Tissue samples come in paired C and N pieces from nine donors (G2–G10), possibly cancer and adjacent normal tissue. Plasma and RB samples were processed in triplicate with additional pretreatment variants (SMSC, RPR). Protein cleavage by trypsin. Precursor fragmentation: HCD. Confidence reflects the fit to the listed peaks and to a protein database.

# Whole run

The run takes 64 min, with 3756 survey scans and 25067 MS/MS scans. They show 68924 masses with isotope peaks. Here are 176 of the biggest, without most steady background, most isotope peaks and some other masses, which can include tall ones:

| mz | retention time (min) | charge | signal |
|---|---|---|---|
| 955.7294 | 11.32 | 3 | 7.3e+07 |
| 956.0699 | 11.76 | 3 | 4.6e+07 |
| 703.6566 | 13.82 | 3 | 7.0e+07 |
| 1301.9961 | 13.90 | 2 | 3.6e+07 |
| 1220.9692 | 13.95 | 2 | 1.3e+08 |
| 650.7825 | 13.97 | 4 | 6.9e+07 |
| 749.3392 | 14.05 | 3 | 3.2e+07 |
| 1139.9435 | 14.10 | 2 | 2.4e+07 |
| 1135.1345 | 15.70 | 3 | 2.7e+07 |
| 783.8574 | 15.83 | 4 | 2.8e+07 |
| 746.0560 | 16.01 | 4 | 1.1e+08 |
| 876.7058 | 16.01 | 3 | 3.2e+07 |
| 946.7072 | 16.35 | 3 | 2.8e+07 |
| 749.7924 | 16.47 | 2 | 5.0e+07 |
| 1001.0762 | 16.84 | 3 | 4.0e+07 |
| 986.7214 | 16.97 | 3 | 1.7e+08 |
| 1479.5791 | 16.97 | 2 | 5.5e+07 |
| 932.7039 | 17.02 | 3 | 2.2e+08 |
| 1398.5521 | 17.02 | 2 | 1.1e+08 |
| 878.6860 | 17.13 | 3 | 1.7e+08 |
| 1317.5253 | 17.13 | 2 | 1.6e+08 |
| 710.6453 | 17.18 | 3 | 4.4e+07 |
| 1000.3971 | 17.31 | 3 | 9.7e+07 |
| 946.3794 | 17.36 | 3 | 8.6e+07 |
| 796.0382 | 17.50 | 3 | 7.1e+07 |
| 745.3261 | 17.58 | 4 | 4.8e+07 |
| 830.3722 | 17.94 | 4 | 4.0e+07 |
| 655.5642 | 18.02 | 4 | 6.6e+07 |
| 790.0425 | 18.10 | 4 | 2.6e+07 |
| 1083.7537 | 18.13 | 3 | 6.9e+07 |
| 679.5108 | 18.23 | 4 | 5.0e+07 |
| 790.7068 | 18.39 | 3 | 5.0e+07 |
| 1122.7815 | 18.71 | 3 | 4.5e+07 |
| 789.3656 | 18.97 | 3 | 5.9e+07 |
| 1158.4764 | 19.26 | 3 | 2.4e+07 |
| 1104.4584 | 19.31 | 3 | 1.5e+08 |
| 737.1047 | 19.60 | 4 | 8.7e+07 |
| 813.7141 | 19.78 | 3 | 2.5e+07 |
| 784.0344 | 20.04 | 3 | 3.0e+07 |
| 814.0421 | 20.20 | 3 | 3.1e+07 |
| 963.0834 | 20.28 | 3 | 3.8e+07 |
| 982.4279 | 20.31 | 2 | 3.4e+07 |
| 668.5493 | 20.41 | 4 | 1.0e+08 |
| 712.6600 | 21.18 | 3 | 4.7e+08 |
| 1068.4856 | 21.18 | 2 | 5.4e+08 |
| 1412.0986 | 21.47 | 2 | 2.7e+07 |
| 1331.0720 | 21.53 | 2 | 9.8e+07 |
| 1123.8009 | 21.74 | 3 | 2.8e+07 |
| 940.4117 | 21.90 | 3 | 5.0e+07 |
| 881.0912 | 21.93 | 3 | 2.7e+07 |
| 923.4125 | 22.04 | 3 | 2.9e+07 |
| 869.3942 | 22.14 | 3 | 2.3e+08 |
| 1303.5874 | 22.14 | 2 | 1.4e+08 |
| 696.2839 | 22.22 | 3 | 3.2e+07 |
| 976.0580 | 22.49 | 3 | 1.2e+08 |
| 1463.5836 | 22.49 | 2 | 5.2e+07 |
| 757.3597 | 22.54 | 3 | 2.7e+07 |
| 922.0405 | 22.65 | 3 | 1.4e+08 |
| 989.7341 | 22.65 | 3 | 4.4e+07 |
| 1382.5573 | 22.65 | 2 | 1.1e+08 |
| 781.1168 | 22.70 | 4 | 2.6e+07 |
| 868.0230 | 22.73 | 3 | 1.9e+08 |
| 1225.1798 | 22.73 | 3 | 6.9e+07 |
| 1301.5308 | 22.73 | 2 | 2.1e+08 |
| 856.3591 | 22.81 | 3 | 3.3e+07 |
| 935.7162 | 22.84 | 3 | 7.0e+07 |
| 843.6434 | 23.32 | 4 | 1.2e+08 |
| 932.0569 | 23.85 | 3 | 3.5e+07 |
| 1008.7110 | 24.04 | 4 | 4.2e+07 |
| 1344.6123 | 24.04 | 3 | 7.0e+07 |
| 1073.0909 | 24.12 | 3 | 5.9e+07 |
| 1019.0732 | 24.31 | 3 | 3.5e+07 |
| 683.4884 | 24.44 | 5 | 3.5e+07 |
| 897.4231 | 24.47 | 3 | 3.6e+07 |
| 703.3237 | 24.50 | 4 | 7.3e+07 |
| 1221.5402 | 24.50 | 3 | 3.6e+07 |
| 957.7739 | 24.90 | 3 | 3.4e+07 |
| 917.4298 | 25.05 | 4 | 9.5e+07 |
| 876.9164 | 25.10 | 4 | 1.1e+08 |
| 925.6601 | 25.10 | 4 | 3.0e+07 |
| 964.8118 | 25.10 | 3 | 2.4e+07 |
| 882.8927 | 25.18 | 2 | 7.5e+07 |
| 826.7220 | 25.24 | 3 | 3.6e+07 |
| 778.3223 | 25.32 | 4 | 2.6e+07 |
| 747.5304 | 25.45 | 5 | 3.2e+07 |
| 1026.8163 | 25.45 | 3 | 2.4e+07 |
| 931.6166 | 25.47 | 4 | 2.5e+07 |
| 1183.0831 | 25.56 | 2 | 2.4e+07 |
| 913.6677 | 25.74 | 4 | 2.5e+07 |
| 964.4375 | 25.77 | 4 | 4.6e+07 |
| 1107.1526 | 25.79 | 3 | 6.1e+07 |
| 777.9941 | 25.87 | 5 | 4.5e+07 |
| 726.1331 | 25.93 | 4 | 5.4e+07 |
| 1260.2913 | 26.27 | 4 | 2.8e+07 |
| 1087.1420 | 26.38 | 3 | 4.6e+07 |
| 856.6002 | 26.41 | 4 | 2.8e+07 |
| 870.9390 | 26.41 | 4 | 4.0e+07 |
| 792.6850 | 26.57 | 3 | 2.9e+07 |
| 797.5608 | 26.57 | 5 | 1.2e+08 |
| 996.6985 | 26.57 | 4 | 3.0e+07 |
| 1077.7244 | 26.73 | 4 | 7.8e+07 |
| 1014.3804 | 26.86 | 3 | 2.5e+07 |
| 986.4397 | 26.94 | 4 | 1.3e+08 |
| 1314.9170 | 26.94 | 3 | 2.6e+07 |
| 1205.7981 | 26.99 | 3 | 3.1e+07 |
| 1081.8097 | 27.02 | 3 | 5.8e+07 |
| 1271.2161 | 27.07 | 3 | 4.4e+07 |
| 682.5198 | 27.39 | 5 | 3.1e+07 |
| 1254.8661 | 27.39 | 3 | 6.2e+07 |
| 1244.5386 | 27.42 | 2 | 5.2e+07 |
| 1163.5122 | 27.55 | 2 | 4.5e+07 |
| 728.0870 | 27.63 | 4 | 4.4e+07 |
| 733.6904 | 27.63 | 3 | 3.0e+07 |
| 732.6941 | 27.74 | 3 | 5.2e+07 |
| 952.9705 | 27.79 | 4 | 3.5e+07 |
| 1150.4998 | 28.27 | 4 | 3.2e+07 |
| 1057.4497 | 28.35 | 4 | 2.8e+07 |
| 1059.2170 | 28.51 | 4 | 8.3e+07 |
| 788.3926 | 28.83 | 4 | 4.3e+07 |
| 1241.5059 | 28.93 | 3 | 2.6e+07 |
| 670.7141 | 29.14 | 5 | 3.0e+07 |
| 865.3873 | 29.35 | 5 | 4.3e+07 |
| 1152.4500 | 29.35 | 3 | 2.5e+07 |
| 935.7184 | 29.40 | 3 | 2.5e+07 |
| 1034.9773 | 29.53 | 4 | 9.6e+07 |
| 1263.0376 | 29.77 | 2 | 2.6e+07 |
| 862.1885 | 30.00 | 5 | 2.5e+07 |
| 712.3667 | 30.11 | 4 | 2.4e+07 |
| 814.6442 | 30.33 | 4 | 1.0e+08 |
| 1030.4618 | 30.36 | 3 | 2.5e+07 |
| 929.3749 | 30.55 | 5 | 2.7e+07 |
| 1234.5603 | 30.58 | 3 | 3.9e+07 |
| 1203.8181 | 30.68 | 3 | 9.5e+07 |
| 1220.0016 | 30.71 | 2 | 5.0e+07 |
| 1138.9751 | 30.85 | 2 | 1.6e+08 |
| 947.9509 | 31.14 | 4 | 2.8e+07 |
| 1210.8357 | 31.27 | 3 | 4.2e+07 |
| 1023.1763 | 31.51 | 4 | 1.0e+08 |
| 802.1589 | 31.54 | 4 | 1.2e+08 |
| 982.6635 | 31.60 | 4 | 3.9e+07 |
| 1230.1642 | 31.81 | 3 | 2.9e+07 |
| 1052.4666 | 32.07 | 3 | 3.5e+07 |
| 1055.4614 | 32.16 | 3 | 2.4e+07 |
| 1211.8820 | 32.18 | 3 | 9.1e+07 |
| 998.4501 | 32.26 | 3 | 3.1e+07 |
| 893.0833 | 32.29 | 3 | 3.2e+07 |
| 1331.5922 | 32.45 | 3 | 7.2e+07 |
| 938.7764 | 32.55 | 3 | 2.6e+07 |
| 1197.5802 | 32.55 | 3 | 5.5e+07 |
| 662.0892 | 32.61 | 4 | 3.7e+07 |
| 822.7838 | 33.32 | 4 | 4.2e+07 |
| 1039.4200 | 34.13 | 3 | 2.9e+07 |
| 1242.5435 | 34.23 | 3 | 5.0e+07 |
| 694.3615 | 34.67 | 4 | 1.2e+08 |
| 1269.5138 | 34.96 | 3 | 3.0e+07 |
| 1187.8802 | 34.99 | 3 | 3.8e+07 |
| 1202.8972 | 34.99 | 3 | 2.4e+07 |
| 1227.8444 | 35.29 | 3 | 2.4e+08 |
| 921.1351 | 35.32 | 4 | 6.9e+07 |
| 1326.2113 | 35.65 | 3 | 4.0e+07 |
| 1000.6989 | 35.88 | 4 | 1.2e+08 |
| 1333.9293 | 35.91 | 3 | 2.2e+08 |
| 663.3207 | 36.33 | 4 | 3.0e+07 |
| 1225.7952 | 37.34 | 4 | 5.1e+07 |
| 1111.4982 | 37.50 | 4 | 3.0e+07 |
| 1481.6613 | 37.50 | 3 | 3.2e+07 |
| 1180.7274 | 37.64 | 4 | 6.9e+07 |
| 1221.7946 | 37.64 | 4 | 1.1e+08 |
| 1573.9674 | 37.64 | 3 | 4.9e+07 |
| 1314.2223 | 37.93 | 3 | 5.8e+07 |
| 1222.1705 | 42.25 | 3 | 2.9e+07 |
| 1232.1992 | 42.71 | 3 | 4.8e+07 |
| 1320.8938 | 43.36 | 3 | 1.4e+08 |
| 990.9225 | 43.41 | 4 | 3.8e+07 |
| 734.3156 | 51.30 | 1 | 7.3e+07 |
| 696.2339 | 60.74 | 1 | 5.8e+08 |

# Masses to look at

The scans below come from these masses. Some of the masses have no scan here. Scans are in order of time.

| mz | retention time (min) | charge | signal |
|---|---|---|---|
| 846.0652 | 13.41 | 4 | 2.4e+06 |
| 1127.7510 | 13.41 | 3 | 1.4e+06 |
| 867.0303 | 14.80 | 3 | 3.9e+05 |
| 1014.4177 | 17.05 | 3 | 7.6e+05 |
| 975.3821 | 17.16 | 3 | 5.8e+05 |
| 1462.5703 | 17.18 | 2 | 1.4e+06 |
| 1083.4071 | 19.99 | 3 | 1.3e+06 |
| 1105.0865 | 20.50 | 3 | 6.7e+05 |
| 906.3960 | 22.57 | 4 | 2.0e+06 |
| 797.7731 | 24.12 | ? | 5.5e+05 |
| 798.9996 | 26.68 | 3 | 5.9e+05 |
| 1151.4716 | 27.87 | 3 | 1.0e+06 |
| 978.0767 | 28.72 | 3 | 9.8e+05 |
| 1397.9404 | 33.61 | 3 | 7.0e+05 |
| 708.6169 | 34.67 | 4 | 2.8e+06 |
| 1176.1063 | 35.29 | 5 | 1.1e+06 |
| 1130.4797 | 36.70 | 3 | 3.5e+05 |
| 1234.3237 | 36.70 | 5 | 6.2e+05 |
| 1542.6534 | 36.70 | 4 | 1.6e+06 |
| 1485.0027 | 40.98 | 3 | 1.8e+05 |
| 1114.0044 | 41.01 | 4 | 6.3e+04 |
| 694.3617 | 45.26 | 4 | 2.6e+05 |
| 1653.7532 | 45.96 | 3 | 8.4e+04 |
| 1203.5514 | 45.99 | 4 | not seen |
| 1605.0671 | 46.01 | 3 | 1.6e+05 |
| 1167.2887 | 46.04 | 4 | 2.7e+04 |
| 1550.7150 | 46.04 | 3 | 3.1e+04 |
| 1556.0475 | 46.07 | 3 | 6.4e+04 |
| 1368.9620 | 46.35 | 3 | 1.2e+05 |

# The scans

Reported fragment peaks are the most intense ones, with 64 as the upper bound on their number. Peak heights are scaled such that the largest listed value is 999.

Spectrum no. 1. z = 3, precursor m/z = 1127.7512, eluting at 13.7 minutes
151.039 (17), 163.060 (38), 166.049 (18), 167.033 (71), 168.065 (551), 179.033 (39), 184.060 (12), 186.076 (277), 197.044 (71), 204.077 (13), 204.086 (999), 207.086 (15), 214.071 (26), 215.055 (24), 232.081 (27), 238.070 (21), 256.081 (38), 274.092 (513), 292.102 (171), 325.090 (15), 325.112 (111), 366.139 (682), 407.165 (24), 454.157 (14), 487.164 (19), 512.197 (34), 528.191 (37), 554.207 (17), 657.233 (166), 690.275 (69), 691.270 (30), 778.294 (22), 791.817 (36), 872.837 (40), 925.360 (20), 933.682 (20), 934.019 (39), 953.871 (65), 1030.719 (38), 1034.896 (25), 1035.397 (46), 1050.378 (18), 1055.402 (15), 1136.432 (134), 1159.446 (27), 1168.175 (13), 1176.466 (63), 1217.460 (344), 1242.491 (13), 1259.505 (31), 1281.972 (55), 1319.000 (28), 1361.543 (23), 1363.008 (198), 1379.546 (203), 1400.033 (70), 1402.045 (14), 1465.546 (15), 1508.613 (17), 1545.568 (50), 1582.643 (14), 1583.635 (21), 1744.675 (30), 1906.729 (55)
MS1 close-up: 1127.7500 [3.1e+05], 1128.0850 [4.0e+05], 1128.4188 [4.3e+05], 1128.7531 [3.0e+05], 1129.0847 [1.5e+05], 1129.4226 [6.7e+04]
Best hit: HNFSHC(cam)C(cam)SK with an N-glycan of about 2205 Da, composition not settled
Conf.: 0.90
Peak labels: 204.086 oxonium HexNAc; 366.139 oxonium HexHexNAc; 168.065 oxonium HexNAc-2H2O; 274.092 oxonium NeuAc-H2O; 186.076 oxonium HexNAc-H2O; 1379.546 Y1; 292.102 oxonium NeuAc; 657.233 oxonium HexHexNAcNeuAc; 690.275 Y1++; 953.871 Y4++; 1176.466 Y0; 1906.729 Y4; 1035.397 Y5++ iso1; 872.837 Y3++; 528.191 oxonium Hex2HexNAc; 791.817 Y2++; 1744.675 Y3; 691.270 y5; 1034.896 Y5++; 778.294 y6; 1583.635 Y2 iso1; 925.360 y7; 554.207 y4; 1582.643 Y2

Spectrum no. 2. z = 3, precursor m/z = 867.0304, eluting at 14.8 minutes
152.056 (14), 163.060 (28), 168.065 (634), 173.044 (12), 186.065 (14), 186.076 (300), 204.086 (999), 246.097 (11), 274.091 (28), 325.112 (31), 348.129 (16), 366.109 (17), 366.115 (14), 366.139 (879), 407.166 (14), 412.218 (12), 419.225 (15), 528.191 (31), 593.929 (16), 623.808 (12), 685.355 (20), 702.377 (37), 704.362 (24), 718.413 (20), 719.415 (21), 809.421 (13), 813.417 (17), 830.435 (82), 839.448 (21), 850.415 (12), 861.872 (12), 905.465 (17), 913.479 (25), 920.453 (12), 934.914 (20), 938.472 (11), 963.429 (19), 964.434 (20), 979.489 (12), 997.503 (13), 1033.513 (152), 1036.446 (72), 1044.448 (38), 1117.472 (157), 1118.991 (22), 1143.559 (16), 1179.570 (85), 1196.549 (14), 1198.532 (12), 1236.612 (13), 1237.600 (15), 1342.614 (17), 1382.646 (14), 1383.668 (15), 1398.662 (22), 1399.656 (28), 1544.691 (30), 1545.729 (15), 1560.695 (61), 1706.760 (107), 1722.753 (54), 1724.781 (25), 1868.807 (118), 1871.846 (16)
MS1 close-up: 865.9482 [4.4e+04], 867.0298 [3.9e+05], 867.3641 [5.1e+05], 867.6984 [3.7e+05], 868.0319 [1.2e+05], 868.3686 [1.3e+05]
Best hit: no peptide assigned

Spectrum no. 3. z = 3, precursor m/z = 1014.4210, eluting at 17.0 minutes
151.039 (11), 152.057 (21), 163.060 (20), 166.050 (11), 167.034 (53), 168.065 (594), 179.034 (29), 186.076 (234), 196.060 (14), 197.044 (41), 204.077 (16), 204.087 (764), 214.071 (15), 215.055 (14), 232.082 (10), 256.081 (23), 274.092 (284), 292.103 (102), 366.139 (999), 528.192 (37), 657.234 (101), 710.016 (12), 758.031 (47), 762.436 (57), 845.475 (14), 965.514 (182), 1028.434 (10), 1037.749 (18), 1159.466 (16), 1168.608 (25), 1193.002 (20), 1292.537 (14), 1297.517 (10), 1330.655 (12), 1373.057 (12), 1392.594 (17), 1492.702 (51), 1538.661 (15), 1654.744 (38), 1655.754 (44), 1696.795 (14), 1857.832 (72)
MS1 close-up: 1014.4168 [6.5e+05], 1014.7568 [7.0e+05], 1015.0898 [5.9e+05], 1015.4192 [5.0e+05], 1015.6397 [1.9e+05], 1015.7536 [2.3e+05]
Best hit: no peptide assigned

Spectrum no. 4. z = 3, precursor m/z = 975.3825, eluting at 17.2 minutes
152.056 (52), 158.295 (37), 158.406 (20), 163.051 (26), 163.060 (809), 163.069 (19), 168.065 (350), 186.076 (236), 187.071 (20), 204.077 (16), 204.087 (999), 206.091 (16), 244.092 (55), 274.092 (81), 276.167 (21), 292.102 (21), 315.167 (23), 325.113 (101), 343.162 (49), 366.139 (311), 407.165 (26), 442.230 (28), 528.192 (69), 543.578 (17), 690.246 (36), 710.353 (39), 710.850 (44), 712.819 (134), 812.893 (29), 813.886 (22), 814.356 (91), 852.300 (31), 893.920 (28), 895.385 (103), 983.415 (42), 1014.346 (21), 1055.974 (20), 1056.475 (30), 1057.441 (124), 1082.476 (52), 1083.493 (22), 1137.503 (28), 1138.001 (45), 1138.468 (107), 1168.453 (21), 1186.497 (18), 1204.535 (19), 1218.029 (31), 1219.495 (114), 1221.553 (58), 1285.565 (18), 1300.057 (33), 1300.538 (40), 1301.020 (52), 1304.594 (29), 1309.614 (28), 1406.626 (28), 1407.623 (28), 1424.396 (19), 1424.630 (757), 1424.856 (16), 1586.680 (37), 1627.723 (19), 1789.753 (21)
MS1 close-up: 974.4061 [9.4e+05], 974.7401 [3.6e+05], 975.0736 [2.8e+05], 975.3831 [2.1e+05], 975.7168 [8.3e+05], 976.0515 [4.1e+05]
Best hit: DAGVVC(cam)TNETR carrying about 1703 Da of N-glycan of unsettled composition
Conf.: 0.90
Peak labels: 204.087 oxonium HexNAc; 1424.630 Y1; 168.065 oxonium HexNAc-2H2O; 366.139 oxonium HexHexNAc; 186.076 oxonium HexNAc-H2O; 712.819 Y1++; 1057.441 Y5++; 895.385 Y3++; 814.356 Y2++; 528.192 oxonium Hex2HexNAc; 1221.553 Y0; 244.092 b3; 343.162 b4; 442.230 b5; 315.167 a4; 276.167 y2; 1789.753 Y3; 187.071 b2; 1627.723 Y2

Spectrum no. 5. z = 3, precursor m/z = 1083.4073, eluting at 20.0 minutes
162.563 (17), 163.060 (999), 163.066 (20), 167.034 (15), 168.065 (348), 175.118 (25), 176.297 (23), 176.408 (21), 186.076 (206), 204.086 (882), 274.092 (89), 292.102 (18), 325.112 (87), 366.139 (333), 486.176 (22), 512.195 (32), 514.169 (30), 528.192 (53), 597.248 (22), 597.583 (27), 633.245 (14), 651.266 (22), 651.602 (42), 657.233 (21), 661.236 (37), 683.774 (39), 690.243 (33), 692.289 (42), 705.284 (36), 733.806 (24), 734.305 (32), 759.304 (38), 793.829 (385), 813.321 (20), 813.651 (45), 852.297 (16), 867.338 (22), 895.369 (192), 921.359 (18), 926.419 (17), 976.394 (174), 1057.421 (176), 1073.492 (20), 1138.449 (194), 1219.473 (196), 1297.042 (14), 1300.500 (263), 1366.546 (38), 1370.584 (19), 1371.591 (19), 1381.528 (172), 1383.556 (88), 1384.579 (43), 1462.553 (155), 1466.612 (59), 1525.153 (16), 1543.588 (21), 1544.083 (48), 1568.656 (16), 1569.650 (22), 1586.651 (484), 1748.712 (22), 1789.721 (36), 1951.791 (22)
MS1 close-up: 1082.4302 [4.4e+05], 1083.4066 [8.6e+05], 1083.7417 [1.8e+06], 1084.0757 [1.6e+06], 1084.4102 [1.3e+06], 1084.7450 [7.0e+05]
Best hit: SEC(cam)HFFNGTER, glycosylated (about 1865 Da of glycan, composition uncertain)
Conf.: 0.90
Peak labels: 204.086 oxonium HexNAc; 1586.651 Y1; 793.829 Y1++; 168.065 oxonium HexNAc-2H2O; 366.139 oxonium HexHexNAc; 186.076 oxonium HexNAc-H2O; 1138.449 Y5++; 895.369 Y2++; 1057.421 Y4++; 976.394 Y3++; 1383.556 Y0; 528.192 oxonium Hex2HexNAc; 651.602 Y3+++ iso1; 692.289 Y0++; 759.304 Y5+++; 661.236 b5; 705.284 Y4+++; 1789.721 Y2; 514.169 b4; 597.583 Y2+++ iso1; 175.118 y1; 486.176 a4; 651.266 Y3+++; 597.248 Y2+++; 1951.791 Y3; 633.245 a5

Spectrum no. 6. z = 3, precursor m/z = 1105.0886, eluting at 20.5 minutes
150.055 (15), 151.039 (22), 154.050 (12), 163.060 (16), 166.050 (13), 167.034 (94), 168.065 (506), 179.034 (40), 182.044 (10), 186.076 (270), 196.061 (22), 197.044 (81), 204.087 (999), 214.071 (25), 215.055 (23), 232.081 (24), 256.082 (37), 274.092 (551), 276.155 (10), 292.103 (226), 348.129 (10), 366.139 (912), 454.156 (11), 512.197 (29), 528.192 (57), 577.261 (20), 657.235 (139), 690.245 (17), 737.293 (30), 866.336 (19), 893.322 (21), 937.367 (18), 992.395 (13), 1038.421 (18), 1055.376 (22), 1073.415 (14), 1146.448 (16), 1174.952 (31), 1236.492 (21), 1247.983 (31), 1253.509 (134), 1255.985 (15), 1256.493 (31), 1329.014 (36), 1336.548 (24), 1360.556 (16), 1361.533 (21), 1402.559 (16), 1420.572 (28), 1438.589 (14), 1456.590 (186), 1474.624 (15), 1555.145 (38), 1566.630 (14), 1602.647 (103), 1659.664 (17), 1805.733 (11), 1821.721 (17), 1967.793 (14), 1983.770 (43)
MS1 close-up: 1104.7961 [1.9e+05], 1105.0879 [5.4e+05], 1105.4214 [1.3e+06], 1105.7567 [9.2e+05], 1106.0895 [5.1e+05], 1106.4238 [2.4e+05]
Best hit: N(HexNAc4Hex5Fuc1NeuAc1)TTAEC(cam)WDEK
Conf.: 0.90
Peak labels: 204.087 oxonium HexNAc; 366.139 oxonium HexHexNAc; 274.092 oxonium NeuAc-H2O; 168.065 oxonium HexNAc-2H2O; 186.076 oxonium HexNAc-H2O; 292.103 oxonium NeuAc; 1456.590 Y1; 657.235 oxonium HexHexNAcNeuAc; 1253.509 Y0; 1602.647 Y1+Fuc; 528.192 oxonium Hex2HexNAc; 1983.770 Y4; 737.293 y5; 512.197 oxonium HexHexNAcFuc; 577.261 y4; 866.336 y6; 937.367 y7; 1038.421 y8; 1821.721 Y3; 1659.664 Y2; 1073.415 Y5++; 992.395 Y4++; 1805.733 Y2+Fuc; 276.155 y2

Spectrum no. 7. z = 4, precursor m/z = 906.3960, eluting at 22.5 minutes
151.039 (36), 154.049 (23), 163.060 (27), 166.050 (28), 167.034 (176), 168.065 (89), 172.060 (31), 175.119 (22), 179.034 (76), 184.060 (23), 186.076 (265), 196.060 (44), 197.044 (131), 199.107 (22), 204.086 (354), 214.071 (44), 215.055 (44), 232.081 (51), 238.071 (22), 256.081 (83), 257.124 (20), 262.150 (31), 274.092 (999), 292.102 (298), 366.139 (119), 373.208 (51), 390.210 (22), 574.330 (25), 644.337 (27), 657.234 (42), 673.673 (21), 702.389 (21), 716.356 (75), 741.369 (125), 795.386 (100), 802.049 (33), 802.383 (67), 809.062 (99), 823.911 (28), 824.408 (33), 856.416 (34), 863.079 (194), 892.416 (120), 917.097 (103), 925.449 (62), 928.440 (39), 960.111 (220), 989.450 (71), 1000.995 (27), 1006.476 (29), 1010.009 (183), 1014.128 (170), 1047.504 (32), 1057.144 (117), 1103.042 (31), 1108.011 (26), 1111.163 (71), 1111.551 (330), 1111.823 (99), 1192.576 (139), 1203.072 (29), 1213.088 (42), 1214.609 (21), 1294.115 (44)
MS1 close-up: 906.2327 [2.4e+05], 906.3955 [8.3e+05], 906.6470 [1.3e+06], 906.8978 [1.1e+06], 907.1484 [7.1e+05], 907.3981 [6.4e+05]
Best hit: unknown

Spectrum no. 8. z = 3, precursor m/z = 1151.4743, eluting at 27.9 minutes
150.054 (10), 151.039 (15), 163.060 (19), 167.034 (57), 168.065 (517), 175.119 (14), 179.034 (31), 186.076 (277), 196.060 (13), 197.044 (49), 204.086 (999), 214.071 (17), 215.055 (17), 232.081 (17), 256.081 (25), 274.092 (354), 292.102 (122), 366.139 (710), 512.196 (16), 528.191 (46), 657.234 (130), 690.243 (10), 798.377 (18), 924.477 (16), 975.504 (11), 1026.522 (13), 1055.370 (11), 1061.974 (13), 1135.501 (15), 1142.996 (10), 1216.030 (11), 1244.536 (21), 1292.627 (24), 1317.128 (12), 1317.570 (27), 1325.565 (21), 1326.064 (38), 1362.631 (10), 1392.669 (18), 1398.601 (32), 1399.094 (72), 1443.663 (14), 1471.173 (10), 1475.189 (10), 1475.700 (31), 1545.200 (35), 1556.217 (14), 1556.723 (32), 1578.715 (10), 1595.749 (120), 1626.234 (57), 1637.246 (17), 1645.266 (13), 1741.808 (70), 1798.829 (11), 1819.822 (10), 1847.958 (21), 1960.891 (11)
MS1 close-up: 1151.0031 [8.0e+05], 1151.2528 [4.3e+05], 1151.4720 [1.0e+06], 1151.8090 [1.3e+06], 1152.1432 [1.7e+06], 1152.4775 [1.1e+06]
Best hit: unassigned

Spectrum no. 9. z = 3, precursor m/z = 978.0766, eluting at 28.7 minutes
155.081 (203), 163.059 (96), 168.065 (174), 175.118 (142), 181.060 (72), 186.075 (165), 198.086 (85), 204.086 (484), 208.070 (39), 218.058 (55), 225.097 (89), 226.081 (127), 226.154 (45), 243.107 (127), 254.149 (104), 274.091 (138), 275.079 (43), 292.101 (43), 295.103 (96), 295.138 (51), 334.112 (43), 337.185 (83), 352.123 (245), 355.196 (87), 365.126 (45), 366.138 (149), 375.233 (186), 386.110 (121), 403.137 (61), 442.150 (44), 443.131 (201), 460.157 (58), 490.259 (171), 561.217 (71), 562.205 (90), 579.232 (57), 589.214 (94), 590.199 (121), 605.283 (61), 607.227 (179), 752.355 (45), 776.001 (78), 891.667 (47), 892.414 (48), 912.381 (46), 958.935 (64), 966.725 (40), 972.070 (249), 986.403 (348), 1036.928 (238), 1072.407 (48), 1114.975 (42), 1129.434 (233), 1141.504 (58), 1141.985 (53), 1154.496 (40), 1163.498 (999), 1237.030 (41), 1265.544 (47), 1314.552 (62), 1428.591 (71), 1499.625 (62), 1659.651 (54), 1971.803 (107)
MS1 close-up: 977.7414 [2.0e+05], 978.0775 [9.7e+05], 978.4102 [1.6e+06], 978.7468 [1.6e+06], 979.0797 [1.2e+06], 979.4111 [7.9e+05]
Best hit: QNC(cam)GFPGVTPSQC(cam)ANK(cam)GC(cam)C(cam)FDDTVR
Conf.: 0.90
Peak labels: 1163.498 y20++; 986.403 y16++; 972.070 prec-H2O+++; 1036.928 y17++; 1129.434 y9; 155.081 PG internal; 443.131 b4-NH3; 375.233 y3; 607.227 b5; 490.259 y4; 175.118 y1; 226.081 b2-NH3; 243.107 b2; 590.199 b5-NH3; 386.110 b3-NH3; 1971.803 y16; 254.149 PGV internal; 589.214 b5-H2O; 225.097 b2-H2O; 355.196 PGVT internal; 1428.591 y11; 1499.625 y12; 1314.552 y10; 403.137 b3; 605.283 y5; 460.157 b4; 579.232 a5; 218.058 C(cam)G internal; 1659.651 y13; 1072.407 y8; 1265.544 y22++; 912.381 y7; 365.126 C(cam)GF internal; 752.355 y6; 442.150 b4-H2O; 275.079 NC(cam) internal; 1114.975 y19++; 1237.030 y21++; 1154.496 y20-H2O++

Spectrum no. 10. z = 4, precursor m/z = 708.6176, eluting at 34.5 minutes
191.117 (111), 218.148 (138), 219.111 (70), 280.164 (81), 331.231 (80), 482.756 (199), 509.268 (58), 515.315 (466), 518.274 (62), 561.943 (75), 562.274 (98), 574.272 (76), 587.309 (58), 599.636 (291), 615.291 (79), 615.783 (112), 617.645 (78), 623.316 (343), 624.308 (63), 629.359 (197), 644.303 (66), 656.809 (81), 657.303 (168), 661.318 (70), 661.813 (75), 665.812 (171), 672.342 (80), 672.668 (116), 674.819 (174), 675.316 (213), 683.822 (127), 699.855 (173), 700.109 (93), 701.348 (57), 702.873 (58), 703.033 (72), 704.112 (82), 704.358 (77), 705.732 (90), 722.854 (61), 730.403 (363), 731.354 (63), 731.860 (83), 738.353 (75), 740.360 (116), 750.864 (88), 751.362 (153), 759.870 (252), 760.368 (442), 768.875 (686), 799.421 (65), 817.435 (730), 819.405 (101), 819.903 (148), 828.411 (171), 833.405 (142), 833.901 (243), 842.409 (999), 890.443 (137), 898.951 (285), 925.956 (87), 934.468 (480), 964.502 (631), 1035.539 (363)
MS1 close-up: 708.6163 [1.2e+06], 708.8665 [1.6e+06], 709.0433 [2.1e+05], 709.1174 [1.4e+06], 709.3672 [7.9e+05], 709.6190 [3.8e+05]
Best hit: QLHYVGH(cam)SQGTTIGFIAFSTNPSLAK
Conf.: 0.20
Alternatives: QLH(cam)YVGHSQGTTIGFIAFSTNPSLAK (0.10)
The peaks do not settle the modification site.
Peak labels under the best match: 842.409 b15++; 817.435 y8; 768.875 b14++; 964.502 y9; 934.468 b17++; 515.315 y5; 760.368 b14-NH3++; 730.403 y7; 1035.539 y10; 623.316 b17+++; 599.636 b16+++; 898.951 b16++; 759.870 b14-H2O++; 833.901 b15-NH3++; 675.316 b12-NH3++; 482.756 y9++; 629.359 y6; 674.819 b12-H2O++; 833.405 b15-H2O++; 218.148 y2; 890.443 b16-NH3++; 683.822 b12++; 740.360 b13++; 191.117 AF-CO internal; 562.274 b15+++ iso1; 925.956 b17-NH3++; 731.860 b13-H2O++ iso1; 704.112 prec-H2O++++; 672.342 b18+++; 331.231 y3; 704.358 prec-NH3++++; 561.943 b15+++; 219.111 AF internal; 799.421 y8-H2O; 731.354 b13-H2O++; 624.308 b5-NH3; 518.274 y10++; 509.268 y10-H2O++; 701.348 b19+++

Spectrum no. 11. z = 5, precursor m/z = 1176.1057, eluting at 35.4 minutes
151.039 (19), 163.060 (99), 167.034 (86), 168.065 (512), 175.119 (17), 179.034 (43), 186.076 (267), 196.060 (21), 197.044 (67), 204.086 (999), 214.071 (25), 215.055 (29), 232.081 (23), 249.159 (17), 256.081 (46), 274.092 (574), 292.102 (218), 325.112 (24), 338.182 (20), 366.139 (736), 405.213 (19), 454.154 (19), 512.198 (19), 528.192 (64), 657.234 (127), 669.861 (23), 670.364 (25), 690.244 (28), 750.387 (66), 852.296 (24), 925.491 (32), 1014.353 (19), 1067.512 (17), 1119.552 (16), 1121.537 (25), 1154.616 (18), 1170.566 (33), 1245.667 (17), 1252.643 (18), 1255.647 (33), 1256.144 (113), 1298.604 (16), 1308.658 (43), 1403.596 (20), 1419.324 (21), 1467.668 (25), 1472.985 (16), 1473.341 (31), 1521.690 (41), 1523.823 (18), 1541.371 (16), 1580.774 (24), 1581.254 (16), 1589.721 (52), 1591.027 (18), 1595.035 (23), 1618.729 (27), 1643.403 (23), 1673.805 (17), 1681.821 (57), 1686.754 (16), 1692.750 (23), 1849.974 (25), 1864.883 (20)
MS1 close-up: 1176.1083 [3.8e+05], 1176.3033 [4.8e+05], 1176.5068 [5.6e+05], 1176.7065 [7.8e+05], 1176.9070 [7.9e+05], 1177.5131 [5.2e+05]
Best hit: no confident match

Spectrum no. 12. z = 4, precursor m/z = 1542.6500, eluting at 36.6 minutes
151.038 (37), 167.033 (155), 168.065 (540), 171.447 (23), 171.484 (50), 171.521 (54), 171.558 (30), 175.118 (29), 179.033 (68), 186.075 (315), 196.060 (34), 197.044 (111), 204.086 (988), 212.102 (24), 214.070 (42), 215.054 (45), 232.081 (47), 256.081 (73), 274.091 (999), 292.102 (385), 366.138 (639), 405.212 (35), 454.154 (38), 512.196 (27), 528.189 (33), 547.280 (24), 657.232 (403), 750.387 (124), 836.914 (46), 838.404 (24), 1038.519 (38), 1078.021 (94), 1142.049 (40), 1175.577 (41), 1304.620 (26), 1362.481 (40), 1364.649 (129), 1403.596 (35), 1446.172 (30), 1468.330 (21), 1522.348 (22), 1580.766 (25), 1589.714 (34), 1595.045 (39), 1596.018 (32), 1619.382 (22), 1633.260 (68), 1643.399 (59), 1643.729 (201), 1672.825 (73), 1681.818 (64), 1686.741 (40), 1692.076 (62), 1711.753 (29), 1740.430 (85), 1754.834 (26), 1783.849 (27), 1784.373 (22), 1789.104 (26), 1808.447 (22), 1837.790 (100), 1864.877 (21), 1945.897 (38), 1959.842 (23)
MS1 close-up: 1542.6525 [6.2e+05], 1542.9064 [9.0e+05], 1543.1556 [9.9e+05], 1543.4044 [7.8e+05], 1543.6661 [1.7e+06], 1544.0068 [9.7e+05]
Best hit: unidentified

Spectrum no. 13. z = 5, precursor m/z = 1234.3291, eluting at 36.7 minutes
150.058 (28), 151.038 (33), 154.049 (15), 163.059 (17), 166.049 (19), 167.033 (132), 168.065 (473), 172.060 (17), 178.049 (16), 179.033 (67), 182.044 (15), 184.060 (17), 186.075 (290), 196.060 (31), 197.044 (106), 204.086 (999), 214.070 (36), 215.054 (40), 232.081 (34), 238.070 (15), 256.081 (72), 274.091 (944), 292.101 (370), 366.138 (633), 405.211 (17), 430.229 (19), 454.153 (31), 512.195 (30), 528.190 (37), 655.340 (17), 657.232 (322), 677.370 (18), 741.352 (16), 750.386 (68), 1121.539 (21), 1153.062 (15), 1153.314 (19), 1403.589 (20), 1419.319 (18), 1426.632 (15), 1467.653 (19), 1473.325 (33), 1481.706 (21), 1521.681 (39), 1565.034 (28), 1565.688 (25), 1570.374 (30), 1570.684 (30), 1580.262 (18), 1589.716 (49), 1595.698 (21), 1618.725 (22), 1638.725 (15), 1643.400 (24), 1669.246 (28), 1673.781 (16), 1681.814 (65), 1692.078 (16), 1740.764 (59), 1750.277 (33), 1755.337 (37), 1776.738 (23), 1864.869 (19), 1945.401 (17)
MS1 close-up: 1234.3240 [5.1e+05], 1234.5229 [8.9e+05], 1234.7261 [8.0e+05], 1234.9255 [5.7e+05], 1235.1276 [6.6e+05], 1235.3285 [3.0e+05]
Best hit: not identified

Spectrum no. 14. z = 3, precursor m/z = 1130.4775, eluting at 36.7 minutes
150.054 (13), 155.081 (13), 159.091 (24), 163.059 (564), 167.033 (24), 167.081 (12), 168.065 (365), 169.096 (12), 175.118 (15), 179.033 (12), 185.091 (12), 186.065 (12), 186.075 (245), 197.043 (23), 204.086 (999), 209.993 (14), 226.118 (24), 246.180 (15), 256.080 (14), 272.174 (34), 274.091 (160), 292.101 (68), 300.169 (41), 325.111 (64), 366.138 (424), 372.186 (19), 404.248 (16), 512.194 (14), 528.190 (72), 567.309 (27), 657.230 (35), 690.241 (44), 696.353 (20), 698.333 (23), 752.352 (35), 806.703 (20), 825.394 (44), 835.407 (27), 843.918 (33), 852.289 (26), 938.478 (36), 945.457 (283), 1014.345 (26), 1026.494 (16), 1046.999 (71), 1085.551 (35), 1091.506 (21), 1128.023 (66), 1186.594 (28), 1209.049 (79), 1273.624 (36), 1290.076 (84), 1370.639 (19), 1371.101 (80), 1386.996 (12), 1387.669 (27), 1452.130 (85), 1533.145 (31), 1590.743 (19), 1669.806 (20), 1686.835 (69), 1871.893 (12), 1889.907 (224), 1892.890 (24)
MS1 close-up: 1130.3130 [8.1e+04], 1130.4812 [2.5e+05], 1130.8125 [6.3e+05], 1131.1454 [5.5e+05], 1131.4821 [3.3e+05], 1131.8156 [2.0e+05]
Best hit: LWNSTFLEEYSAVK carrying about 1703 Da of N-glycan of unsettled composition
Conf.: 0.90
Peak labels: 204.086 oxonium HexNAc; 366.138 oxonium HexHexNAc; 168.065 oxonium HexNAc-2H2O; 945.457 Y1++; 186.075 oxonium HexNAc-H2O; 1889.907 Y1; 1290.076 Y5++; 1209.049 Y4++; 528.190 oxonium Hex2HexNAc; 1046.999 Y2++; 1686.835 Y0; 1128.023 Y3++; 825.394 y7; 300.169 b2; 938.478 y8; 1273.624 y11; 752.352 Y3+++; 1085.551 y9; 272.174 a2; 843.918 Y0++; 1186.594 y10; 1387.669 y12; 567.309 y5; 159.091 W immonium; 698.333 Y2+++; 696.353 y6; 404.248 y4; 246.180 y2

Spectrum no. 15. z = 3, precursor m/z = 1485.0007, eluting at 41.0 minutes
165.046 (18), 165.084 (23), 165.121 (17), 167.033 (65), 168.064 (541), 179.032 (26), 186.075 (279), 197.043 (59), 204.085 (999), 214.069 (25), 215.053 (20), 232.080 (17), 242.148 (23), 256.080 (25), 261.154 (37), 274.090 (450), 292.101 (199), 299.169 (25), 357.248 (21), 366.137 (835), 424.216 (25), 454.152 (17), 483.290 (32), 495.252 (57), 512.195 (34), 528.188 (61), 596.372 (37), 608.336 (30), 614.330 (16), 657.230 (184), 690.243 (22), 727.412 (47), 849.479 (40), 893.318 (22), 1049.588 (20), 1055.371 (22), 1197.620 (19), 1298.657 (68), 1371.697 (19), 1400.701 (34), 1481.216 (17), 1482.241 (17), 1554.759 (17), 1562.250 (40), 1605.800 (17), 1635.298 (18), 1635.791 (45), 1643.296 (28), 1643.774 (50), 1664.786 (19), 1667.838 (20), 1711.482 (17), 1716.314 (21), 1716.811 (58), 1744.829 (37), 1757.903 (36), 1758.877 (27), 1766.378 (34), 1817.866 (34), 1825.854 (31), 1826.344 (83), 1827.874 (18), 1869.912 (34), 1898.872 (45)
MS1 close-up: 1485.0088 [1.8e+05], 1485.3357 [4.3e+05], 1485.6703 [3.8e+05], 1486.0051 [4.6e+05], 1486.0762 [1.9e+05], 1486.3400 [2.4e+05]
Best hit: AIIQGLMPDQN(HexNAc4Hex5Fuc1NeuAc1)YTVQIIAYNK
Conf.: 0.90
Peak labels: 204.085 oxonium HexNAc; 366.137 oxonium HexHexNAc; 168.064 oxonium HexNAc-2H2O; 274.090 oxonium NeuAc-H2O; 186.075 oxonium HexNAc-H2O; 292.101 oxonium NeuAc; 657.230 oxonium HexHexNAcNeuAc; 1298.657 Y1++; 528.188 oxonium Hex2HexNAc; 495.252 y4; 727.412 b7; 849.479 y7; 1562.250 Y4++; 261.154 y2; 596.372 b6; 512.195 oxonium HexHexNAcFuc; 483.290 b5; 608.336 y5; 424.216 y3; 299.169 IQG internal; 242.148 IQ internal; 1049.588 y9; 1371.697 Y1+Fuc++; 1481.216 Y3++

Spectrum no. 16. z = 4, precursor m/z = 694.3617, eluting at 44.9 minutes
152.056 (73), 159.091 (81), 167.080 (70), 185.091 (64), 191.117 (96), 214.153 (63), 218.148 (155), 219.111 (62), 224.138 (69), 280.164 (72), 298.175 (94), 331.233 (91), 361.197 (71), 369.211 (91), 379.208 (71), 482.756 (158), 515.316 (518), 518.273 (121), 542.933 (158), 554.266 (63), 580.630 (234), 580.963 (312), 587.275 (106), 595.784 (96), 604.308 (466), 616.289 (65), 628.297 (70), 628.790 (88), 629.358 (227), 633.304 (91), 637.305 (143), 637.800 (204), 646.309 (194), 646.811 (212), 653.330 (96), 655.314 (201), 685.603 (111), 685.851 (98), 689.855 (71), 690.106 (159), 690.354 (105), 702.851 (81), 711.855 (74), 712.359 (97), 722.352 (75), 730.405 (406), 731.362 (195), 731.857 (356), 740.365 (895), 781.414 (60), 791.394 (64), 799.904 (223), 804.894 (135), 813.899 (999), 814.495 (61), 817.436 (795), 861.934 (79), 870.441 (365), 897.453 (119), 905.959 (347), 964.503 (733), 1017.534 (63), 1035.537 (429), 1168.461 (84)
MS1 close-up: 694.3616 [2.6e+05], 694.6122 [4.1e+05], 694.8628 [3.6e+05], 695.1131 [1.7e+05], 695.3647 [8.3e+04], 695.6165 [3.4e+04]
Best hit: QLHYVGHSQGTTIGFIAFSTNPSLAK
Conf.: 0.99
Peak labels: 813.899 b15++; 740.365 b14++; 817.436 y8; 964.503 y9; 515.316 y5; 604.308 b17+++; 1035.537 y10; 730.405 y7; 870.441 b16++; 731.857 b14-NH3++; 905.959 b17++; 580.963 b16+++ iso1; 580.630 b16+++; 629.358 y6; 646.811 b12-H2O++ iso1; 655.314 b12++; 731.362 b14-H2O++; 646.309 b12-H2O++; 690.106 prec-NH3++++; 542.933 b15+++; 482.756 y9++; 218.148 y2; 804.894 b15-H2O++; 518.273 y10++; 897.453 b17-NH3++; 690.354 prec-NH3++++ iso1; 712.359 b13++ iso1; 595.784 b11-H2O++; 191.117 AF-CO internal; 653.330 b18+++; 298.175 PSL internal; 369.211 PSLA internal; 331.233 y3; 702.851 b13-H2O++; 861.934 b16-NH3++; 711.855 b13++; 280.164 PSL-H2O internal; 361.197 b3-H2O; 379.208 b3; 689.855 prec-H2O++++; 167.080 PS-H2O internal; 224.138 b2-H2O; 185.091 PS internal; 214.153 a2; 554.266 b10++; 1017.534 y10-H2O; 219.111 AF internal

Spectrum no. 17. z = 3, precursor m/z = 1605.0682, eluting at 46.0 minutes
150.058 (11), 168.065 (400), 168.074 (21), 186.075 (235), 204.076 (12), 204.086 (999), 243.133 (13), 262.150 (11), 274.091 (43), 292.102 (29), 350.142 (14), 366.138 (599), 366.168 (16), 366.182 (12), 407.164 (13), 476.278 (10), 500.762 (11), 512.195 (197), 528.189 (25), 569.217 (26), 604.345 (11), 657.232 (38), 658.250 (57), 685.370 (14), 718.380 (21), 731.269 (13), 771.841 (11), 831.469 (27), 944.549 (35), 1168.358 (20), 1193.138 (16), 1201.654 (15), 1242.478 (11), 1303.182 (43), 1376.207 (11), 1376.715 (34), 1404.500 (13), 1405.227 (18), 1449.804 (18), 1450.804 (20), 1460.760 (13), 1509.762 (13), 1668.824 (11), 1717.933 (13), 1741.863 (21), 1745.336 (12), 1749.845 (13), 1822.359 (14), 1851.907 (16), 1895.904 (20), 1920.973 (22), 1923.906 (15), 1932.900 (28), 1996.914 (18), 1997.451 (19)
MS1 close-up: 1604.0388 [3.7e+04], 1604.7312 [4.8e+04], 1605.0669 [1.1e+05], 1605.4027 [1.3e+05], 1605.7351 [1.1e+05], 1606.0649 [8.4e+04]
Best hit: LSLLEEPGNGTFTVILNQLTSR, glycosylated (about 2409 Da of glycan, composition uncertain), taking the precursor as the M+2 isotope peak
Conf.: 0.90
Peak labels: 204.086 oxonium HexNAc; 366.138 oxonium HexHexNAc; 168.065 oxonium HexNAc-2H2O; 186.075 oxonium HexNAc-H2O; 512.195 oxonium HexHexNAcFuc; 1303.182 Y1++; 274.091 oxonium NeuAc-H2O; 657.232 oxonium HexHexNAcNeuAc; 944.549 y8; 1376.715 Y1+Fuc++ iso1; 292.102 oxonium NeuAc; 831.469 y7; 528.189 oxonium Hex2HexNAc; 718.380 y6; 1450.804 y13 iso1; 1449.804 y13; 1201.654 Y0++; 685.370 b6; 1717.933 y16; 243.133 LE internal; 604.345 y5; 262.150 y2; 1376.207 Y1+Fuc++; 476.278 y4

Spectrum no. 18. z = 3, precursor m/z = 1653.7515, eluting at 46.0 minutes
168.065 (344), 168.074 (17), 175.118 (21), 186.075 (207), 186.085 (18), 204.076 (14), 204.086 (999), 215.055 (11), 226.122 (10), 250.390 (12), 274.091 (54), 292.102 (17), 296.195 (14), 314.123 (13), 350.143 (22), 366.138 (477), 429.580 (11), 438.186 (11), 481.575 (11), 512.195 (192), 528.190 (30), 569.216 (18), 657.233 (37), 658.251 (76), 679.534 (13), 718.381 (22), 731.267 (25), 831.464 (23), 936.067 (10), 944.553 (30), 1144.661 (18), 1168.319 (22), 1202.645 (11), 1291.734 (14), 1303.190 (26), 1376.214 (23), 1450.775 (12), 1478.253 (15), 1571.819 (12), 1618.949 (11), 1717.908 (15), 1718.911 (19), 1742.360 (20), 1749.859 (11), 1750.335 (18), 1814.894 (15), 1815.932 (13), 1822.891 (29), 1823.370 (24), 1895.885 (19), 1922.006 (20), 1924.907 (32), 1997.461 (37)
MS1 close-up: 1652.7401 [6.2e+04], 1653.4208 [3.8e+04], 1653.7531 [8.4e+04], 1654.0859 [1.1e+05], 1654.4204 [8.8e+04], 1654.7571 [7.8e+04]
Best hit: LSLLEEPGNGTFTVILNQLTSR plus an N-glycan near 2555 Da; its composition is open, taking the precursor as the M+2 isotope peak
Conf.: 0.90
Peak labels: 204.086 oxonium HexNAc; 366.138 oxonium HexHexNAc; 168.065 oxonium HexNAc-2H2O; 186.075 oxonium HexNAc-H2O; 512.195 oxonium HexHexNAcFuc; 274.091 oxonium NeuAc-H2O; 657.233 oxonium HexHexNAcNeuAc; 944.553 y8; 528.190 oxonium Hex2HexNAc; 1303.190 Y1++; 1376.214 Y1+Fuc++; 831.464 y7; 718.381 y6; 175.118 y1; 1718.911 y16 iso1; 1144.661 y10; 292.102 oxonium NeuAc; 1717.908 y16; 296.195 b3-H2O; 1291.734 y11; 1571.819 b15

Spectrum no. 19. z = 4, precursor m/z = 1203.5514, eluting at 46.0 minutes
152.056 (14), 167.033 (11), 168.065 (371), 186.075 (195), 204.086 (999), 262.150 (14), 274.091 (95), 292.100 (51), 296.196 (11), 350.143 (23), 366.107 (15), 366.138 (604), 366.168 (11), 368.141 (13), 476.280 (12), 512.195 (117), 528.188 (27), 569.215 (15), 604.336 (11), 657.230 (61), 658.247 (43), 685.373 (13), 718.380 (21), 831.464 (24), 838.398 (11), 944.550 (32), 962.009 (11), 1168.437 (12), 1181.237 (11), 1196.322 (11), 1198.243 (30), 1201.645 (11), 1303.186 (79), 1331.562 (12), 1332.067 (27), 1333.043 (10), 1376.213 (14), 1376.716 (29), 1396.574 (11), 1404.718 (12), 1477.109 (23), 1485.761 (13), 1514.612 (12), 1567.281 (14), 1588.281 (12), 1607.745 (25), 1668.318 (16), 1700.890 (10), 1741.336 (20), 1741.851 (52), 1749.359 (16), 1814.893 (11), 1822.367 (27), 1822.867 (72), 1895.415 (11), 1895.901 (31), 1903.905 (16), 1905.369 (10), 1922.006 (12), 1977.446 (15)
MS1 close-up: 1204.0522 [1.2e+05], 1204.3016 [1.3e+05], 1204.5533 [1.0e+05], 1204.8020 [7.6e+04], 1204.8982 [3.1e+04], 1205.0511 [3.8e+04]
Best hit: LSLLEEPGNGTFTVILNQLTSR plus an N-glycan near 2409 Da; its composition is open
Conf.: 0.90
Peak labels: 204.086 oxonium HexNAc; 366.138 oxonium HexHexNAc; 168.065 oxonium HexNAc-2H2O; 186.075 oxonium HexNAc-H2O; 512.195 oxonium HexHexNAcFuc; 274.091 oxonium NeuAc-H2O; 1303.186 Y1++; 657.230 oxonium HexHexNAcNeuAc; 292.100 oxonium NeuAc; 944.550 y8; 1376.716 Y1+Fuc++ iso1; 528.188 oxonium Hex2HexNAc; 831.464 y7; 718.380 y6; 1376.213 Y1+Fuc++; 262.150 y2; 685.373 b6; 1485.761 Y3++; 476.280 y4; 1404.718 Y2++; 1201.645 Y0++; 296.196 b3-H2O; 604.336 y5; 1700.890 y16-NH3

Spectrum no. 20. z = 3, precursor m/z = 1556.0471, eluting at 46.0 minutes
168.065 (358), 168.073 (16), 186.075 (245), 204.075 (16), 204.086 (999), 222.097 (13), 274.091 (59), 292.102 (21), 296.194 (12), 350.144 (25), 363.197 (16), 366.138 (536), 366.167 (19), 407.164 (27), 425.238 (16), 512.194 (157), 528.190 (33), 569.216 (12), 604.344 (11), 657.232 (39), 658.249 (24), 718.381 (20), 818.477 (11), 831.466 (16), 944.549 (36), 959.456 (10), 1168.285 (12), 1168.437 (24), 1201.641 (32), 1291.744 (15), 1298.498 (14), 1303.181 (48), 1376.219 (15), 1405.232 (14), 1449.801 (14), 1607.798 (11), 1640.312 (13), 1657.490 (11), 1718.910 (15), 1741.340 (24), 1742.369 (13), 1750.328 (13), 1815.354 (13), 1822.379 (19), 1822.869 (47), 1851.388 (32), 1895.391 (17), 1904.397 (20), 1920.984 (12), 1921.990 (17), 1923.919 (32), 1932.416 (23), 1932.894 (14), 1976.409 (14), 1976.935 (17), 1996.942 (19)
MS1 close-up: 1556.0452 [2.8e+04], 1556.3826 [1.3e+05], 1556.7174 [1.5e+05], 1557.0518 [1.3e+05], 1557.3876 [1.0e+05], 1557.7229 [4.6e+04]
Best hit: LSLLEEPGN(HexNAc5Hex5Fuc1NeuAc1)GTFTVILNQLTSR at M+1
Conf.: 0.90
Peak labels: 204.086 oxonium HexNAc; 366.138 oxonium HexHexNAc; 168.065 oxonium HexNAc-2H2O; 186.075 oxonium HexNAc-H2O; 512.194 oxonium HexHexNAcFuc; 274.091 oxonium NeuAc-H2O; 1303.181 Y1++; 657.232 oxonium HexHexNAcNeuAc; 944.549 y8; 528.190 oxonium Hex2HexNAc; 1201.641 Y0++; 292.102 oxonium NeuAc; 718.381 y6; 363.197 y3; 831.466 y7; 1376.219 Y1+Fuc++; 1291.744 y11; 1449.801 y13; 296.194 b3-H2O; 604.344 y5

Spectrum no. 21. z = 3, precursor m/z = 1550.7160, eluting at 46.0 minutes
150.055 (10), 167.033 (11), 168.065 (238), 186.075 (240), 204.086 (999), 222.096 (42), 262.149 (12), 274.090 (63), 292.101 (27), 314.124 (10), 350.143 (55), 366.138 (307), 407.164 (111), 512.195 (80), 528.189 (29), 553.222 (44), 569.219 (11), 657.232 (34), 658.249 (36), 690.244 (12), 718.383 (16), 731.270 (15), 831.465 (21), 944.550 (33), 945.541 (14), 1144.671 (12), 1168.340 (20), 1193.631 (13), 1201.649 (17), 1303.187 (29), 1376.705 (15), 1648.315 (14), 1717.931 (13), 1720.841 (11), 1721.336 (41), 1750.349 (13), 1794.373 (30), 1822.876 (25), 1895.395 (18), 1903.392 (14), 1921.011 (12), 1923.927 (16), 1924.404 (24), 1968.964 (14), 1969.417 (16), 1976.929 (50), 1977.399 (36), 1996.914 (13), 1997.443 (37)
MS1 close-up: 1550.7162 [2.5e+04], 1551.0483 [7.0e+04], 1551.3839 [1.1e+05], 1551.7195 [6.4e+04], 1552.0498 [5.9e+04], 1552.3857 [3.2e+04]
Best hit: LSLLEEPGNGTFTVILNQLTSR, glycosylated (about 2247 Da of glycan, composition uncertain), taking the precursor as the M+1 isotope peak
Conf.: 0.90
Peak labels: 204.086 oxonium HexNAc; 366.138 oxonium HexHexNAc; 186.075 oxonium HexNAc-H2O; 168.065 oxonium HexNAc-2H2O; 512.195 oxonium HexHexNAcFuc; 274.090 oxonium NeuAc-H2O; 657.232 oxonium HexHexNAcNeuAc; 944.550 y8; 1303.187 Y1++; 528.189 oxonium Hex2HexNAc; 292.101 oxonium NeuAc; 831.465 y7; 1201.649 Y0++; 718.383 y6; 1717.931 y16; 262.149 y2; 1144.671 y10

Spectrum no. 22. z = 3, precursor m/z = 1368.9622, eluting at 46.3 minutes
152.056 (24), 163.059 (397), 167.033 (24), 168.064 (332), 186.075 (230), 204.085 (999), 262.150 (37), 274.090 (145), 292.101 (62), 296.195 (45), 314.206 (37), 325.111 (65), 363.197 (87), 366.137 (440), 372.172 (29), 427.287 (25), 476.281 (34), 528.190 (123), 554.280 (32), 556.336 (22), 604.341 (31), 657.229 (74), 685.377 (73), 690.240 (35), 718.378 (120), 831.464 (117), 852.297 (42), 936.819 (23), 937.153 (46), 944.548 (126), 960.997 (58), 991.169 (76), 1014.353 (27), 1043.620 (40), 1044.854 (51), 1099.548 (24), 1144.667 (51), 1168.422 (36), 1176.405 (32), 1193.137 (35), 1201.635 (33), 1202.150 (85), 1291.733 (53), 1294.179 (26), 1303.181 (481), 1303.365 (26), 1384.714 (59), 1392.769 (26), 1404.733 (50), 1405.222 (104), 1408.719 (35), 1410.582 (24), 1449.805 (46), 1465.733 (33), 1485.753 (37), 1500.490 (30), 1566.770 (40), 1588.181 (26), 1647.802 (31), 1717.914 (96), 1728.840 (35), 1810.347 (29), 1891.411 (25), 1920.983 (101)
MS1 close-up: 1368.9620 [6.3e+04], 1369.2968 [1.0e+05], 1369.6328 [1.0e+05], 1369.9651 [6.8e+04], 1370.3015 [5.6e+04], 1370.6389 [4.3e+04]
Best hit: LSLLEEPGNGTFTVILNQLTSR with an N-glycan of about 1703 Da, composition not settled
Conf.: 0.90
Peak labels: 204.085 oxonium HexNAc; 1303.181 Y1++; 366.137 oxonium HexHexNAc; 168.064 oxonium HexNAc-2H2O; 186.075 oxonium HexNAc-H2O; 944.548 y8; 528.190 oxonium Hex2HexNAc; 718.378 y6; 831.464 y7; 1717.914 y16; 363.197 y3; 685.377 b6; 1291.733 y11; 1144.667 y10; 1044.854 Y4+++; 1404.733 Y2++; 937.153 Y2+++ iso1; 1449.805 y13; 296.195 b3-H2O; 1566.770 Y4++; 1043.620 y9; 314.206 b3; 1485.753 Y3++; 262.150 y2; 476.281 y4; 1201.635 Y0++; 604.341 y5; 1647.802 Y5++; 372.172 LEE internal; 1392.769 y12; 427.287 b4; 936.819 Y2+++; 556.336 b5

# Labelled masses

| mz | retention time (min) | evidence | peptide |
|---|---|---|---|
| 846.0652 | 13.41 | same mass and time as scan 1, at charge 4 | HNFSHC(cam)C(cam)SK carrying about 2205 Da of N-glycan of unsettled composition |
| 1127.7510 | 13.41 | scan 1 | HNFSHC(cam)C(cam)SK, glycosylated (about 2205 Da of glycan, composition uncertain) |
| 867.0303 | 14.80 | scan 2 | unknown |
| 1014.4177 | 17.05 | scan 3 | unknown |
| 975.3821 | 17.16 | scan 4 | DAGVVC(cam)TNETR plus an N-glycan near 1703 Da; its composition is open |
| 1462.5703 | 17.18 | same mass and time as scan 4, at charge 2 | DAGVVC(cam)TNETR carrying about 1703 Da of N-glycan of unsettled composition |
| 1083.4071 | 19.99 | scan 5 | SEC(cam)HFFNGTER carrying about 1865 Da of N-glycan of unsettled composition |
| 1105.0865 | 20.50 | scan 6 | N(HexNAc4Hex5Fuc1NeuAc1)TTAEC(cam)WDEK |
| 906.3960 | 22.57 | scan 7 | unknown |
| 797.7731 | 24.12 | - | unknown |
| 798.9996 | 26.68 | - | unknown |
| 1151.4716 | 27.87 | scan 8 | unknown |
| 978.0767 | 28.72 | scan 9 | QNC(cam)GFPGVTPSQC(cam)ANK(cam)GC(cam)C(cam)FDDTVR |
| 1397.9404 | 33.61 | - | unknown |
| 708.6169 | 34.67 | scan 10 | QLHYVGH(cam)SQGTTIGFIAFSTNPSLAK (only a guess) |
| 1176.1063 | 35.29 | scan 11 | unknown |
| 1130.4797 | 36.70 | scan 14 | LWNSTFLEEYSAVK, glycosylated (about 1703 Da of glycan, composition uncertain) |
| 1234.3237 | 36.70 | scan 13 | unknown |
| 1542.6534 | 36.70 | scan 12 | unknown |
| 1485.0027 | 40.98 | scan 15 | AIIQGLMPDQN(HexNAc4Hex5Fuc1NeuAc1)YTVQIIAYNK |
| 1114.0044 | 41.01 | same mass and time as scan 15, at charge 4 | AIIQGLMPDQN(HexNAc4Hex5Fuc1NeuAc1)YTVQIIAYNK |
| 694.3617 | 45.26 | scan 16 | QLHYVGHSQGTTIGFIAFSTNPSLAK |
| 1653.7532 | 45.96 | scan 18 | LSLLEEPGNGTFTVILNQLTSR, glycosylated (about 2555 Da of glycan, composition uncertain), taking the precursor as the M+2 isotope peak |
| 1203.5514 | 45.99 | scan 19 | LSLLEEPGNGTFTVILNQLTSR plus an N-glycan near 2409 Da; its composition is open |
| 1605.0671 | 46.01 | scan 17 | LSLLEEPGNGTFTVILNQLTSR carrying about 2409 Da of N-glycan of unsettled composition, taking the precursor as the M+2 isotope peak |
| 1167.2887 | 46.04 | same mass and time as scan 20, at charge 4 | LSLLEEPGN(HexNAc5Hex5Fuc1NeuAc1)GTFTVILNQLTSR at M+1 |
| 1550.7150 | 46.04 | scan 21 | LSLLEEPGNGTFTVILNQLTSR with an N-glycan of about 2247 Da, composition not settled, taking the precursor as the M+1 isotope peak |
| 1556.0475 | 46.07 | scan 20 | LSLLEEPGN(HexNAc5Hex5Fuc1NeuAc1)GTFTVILNQLTSR at M+1 |
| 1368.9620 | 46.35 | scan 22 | LSLLEEPGNGTFTVILNQLTSR, glycosylated (about 1703 Da of glycan, composition uncertain) |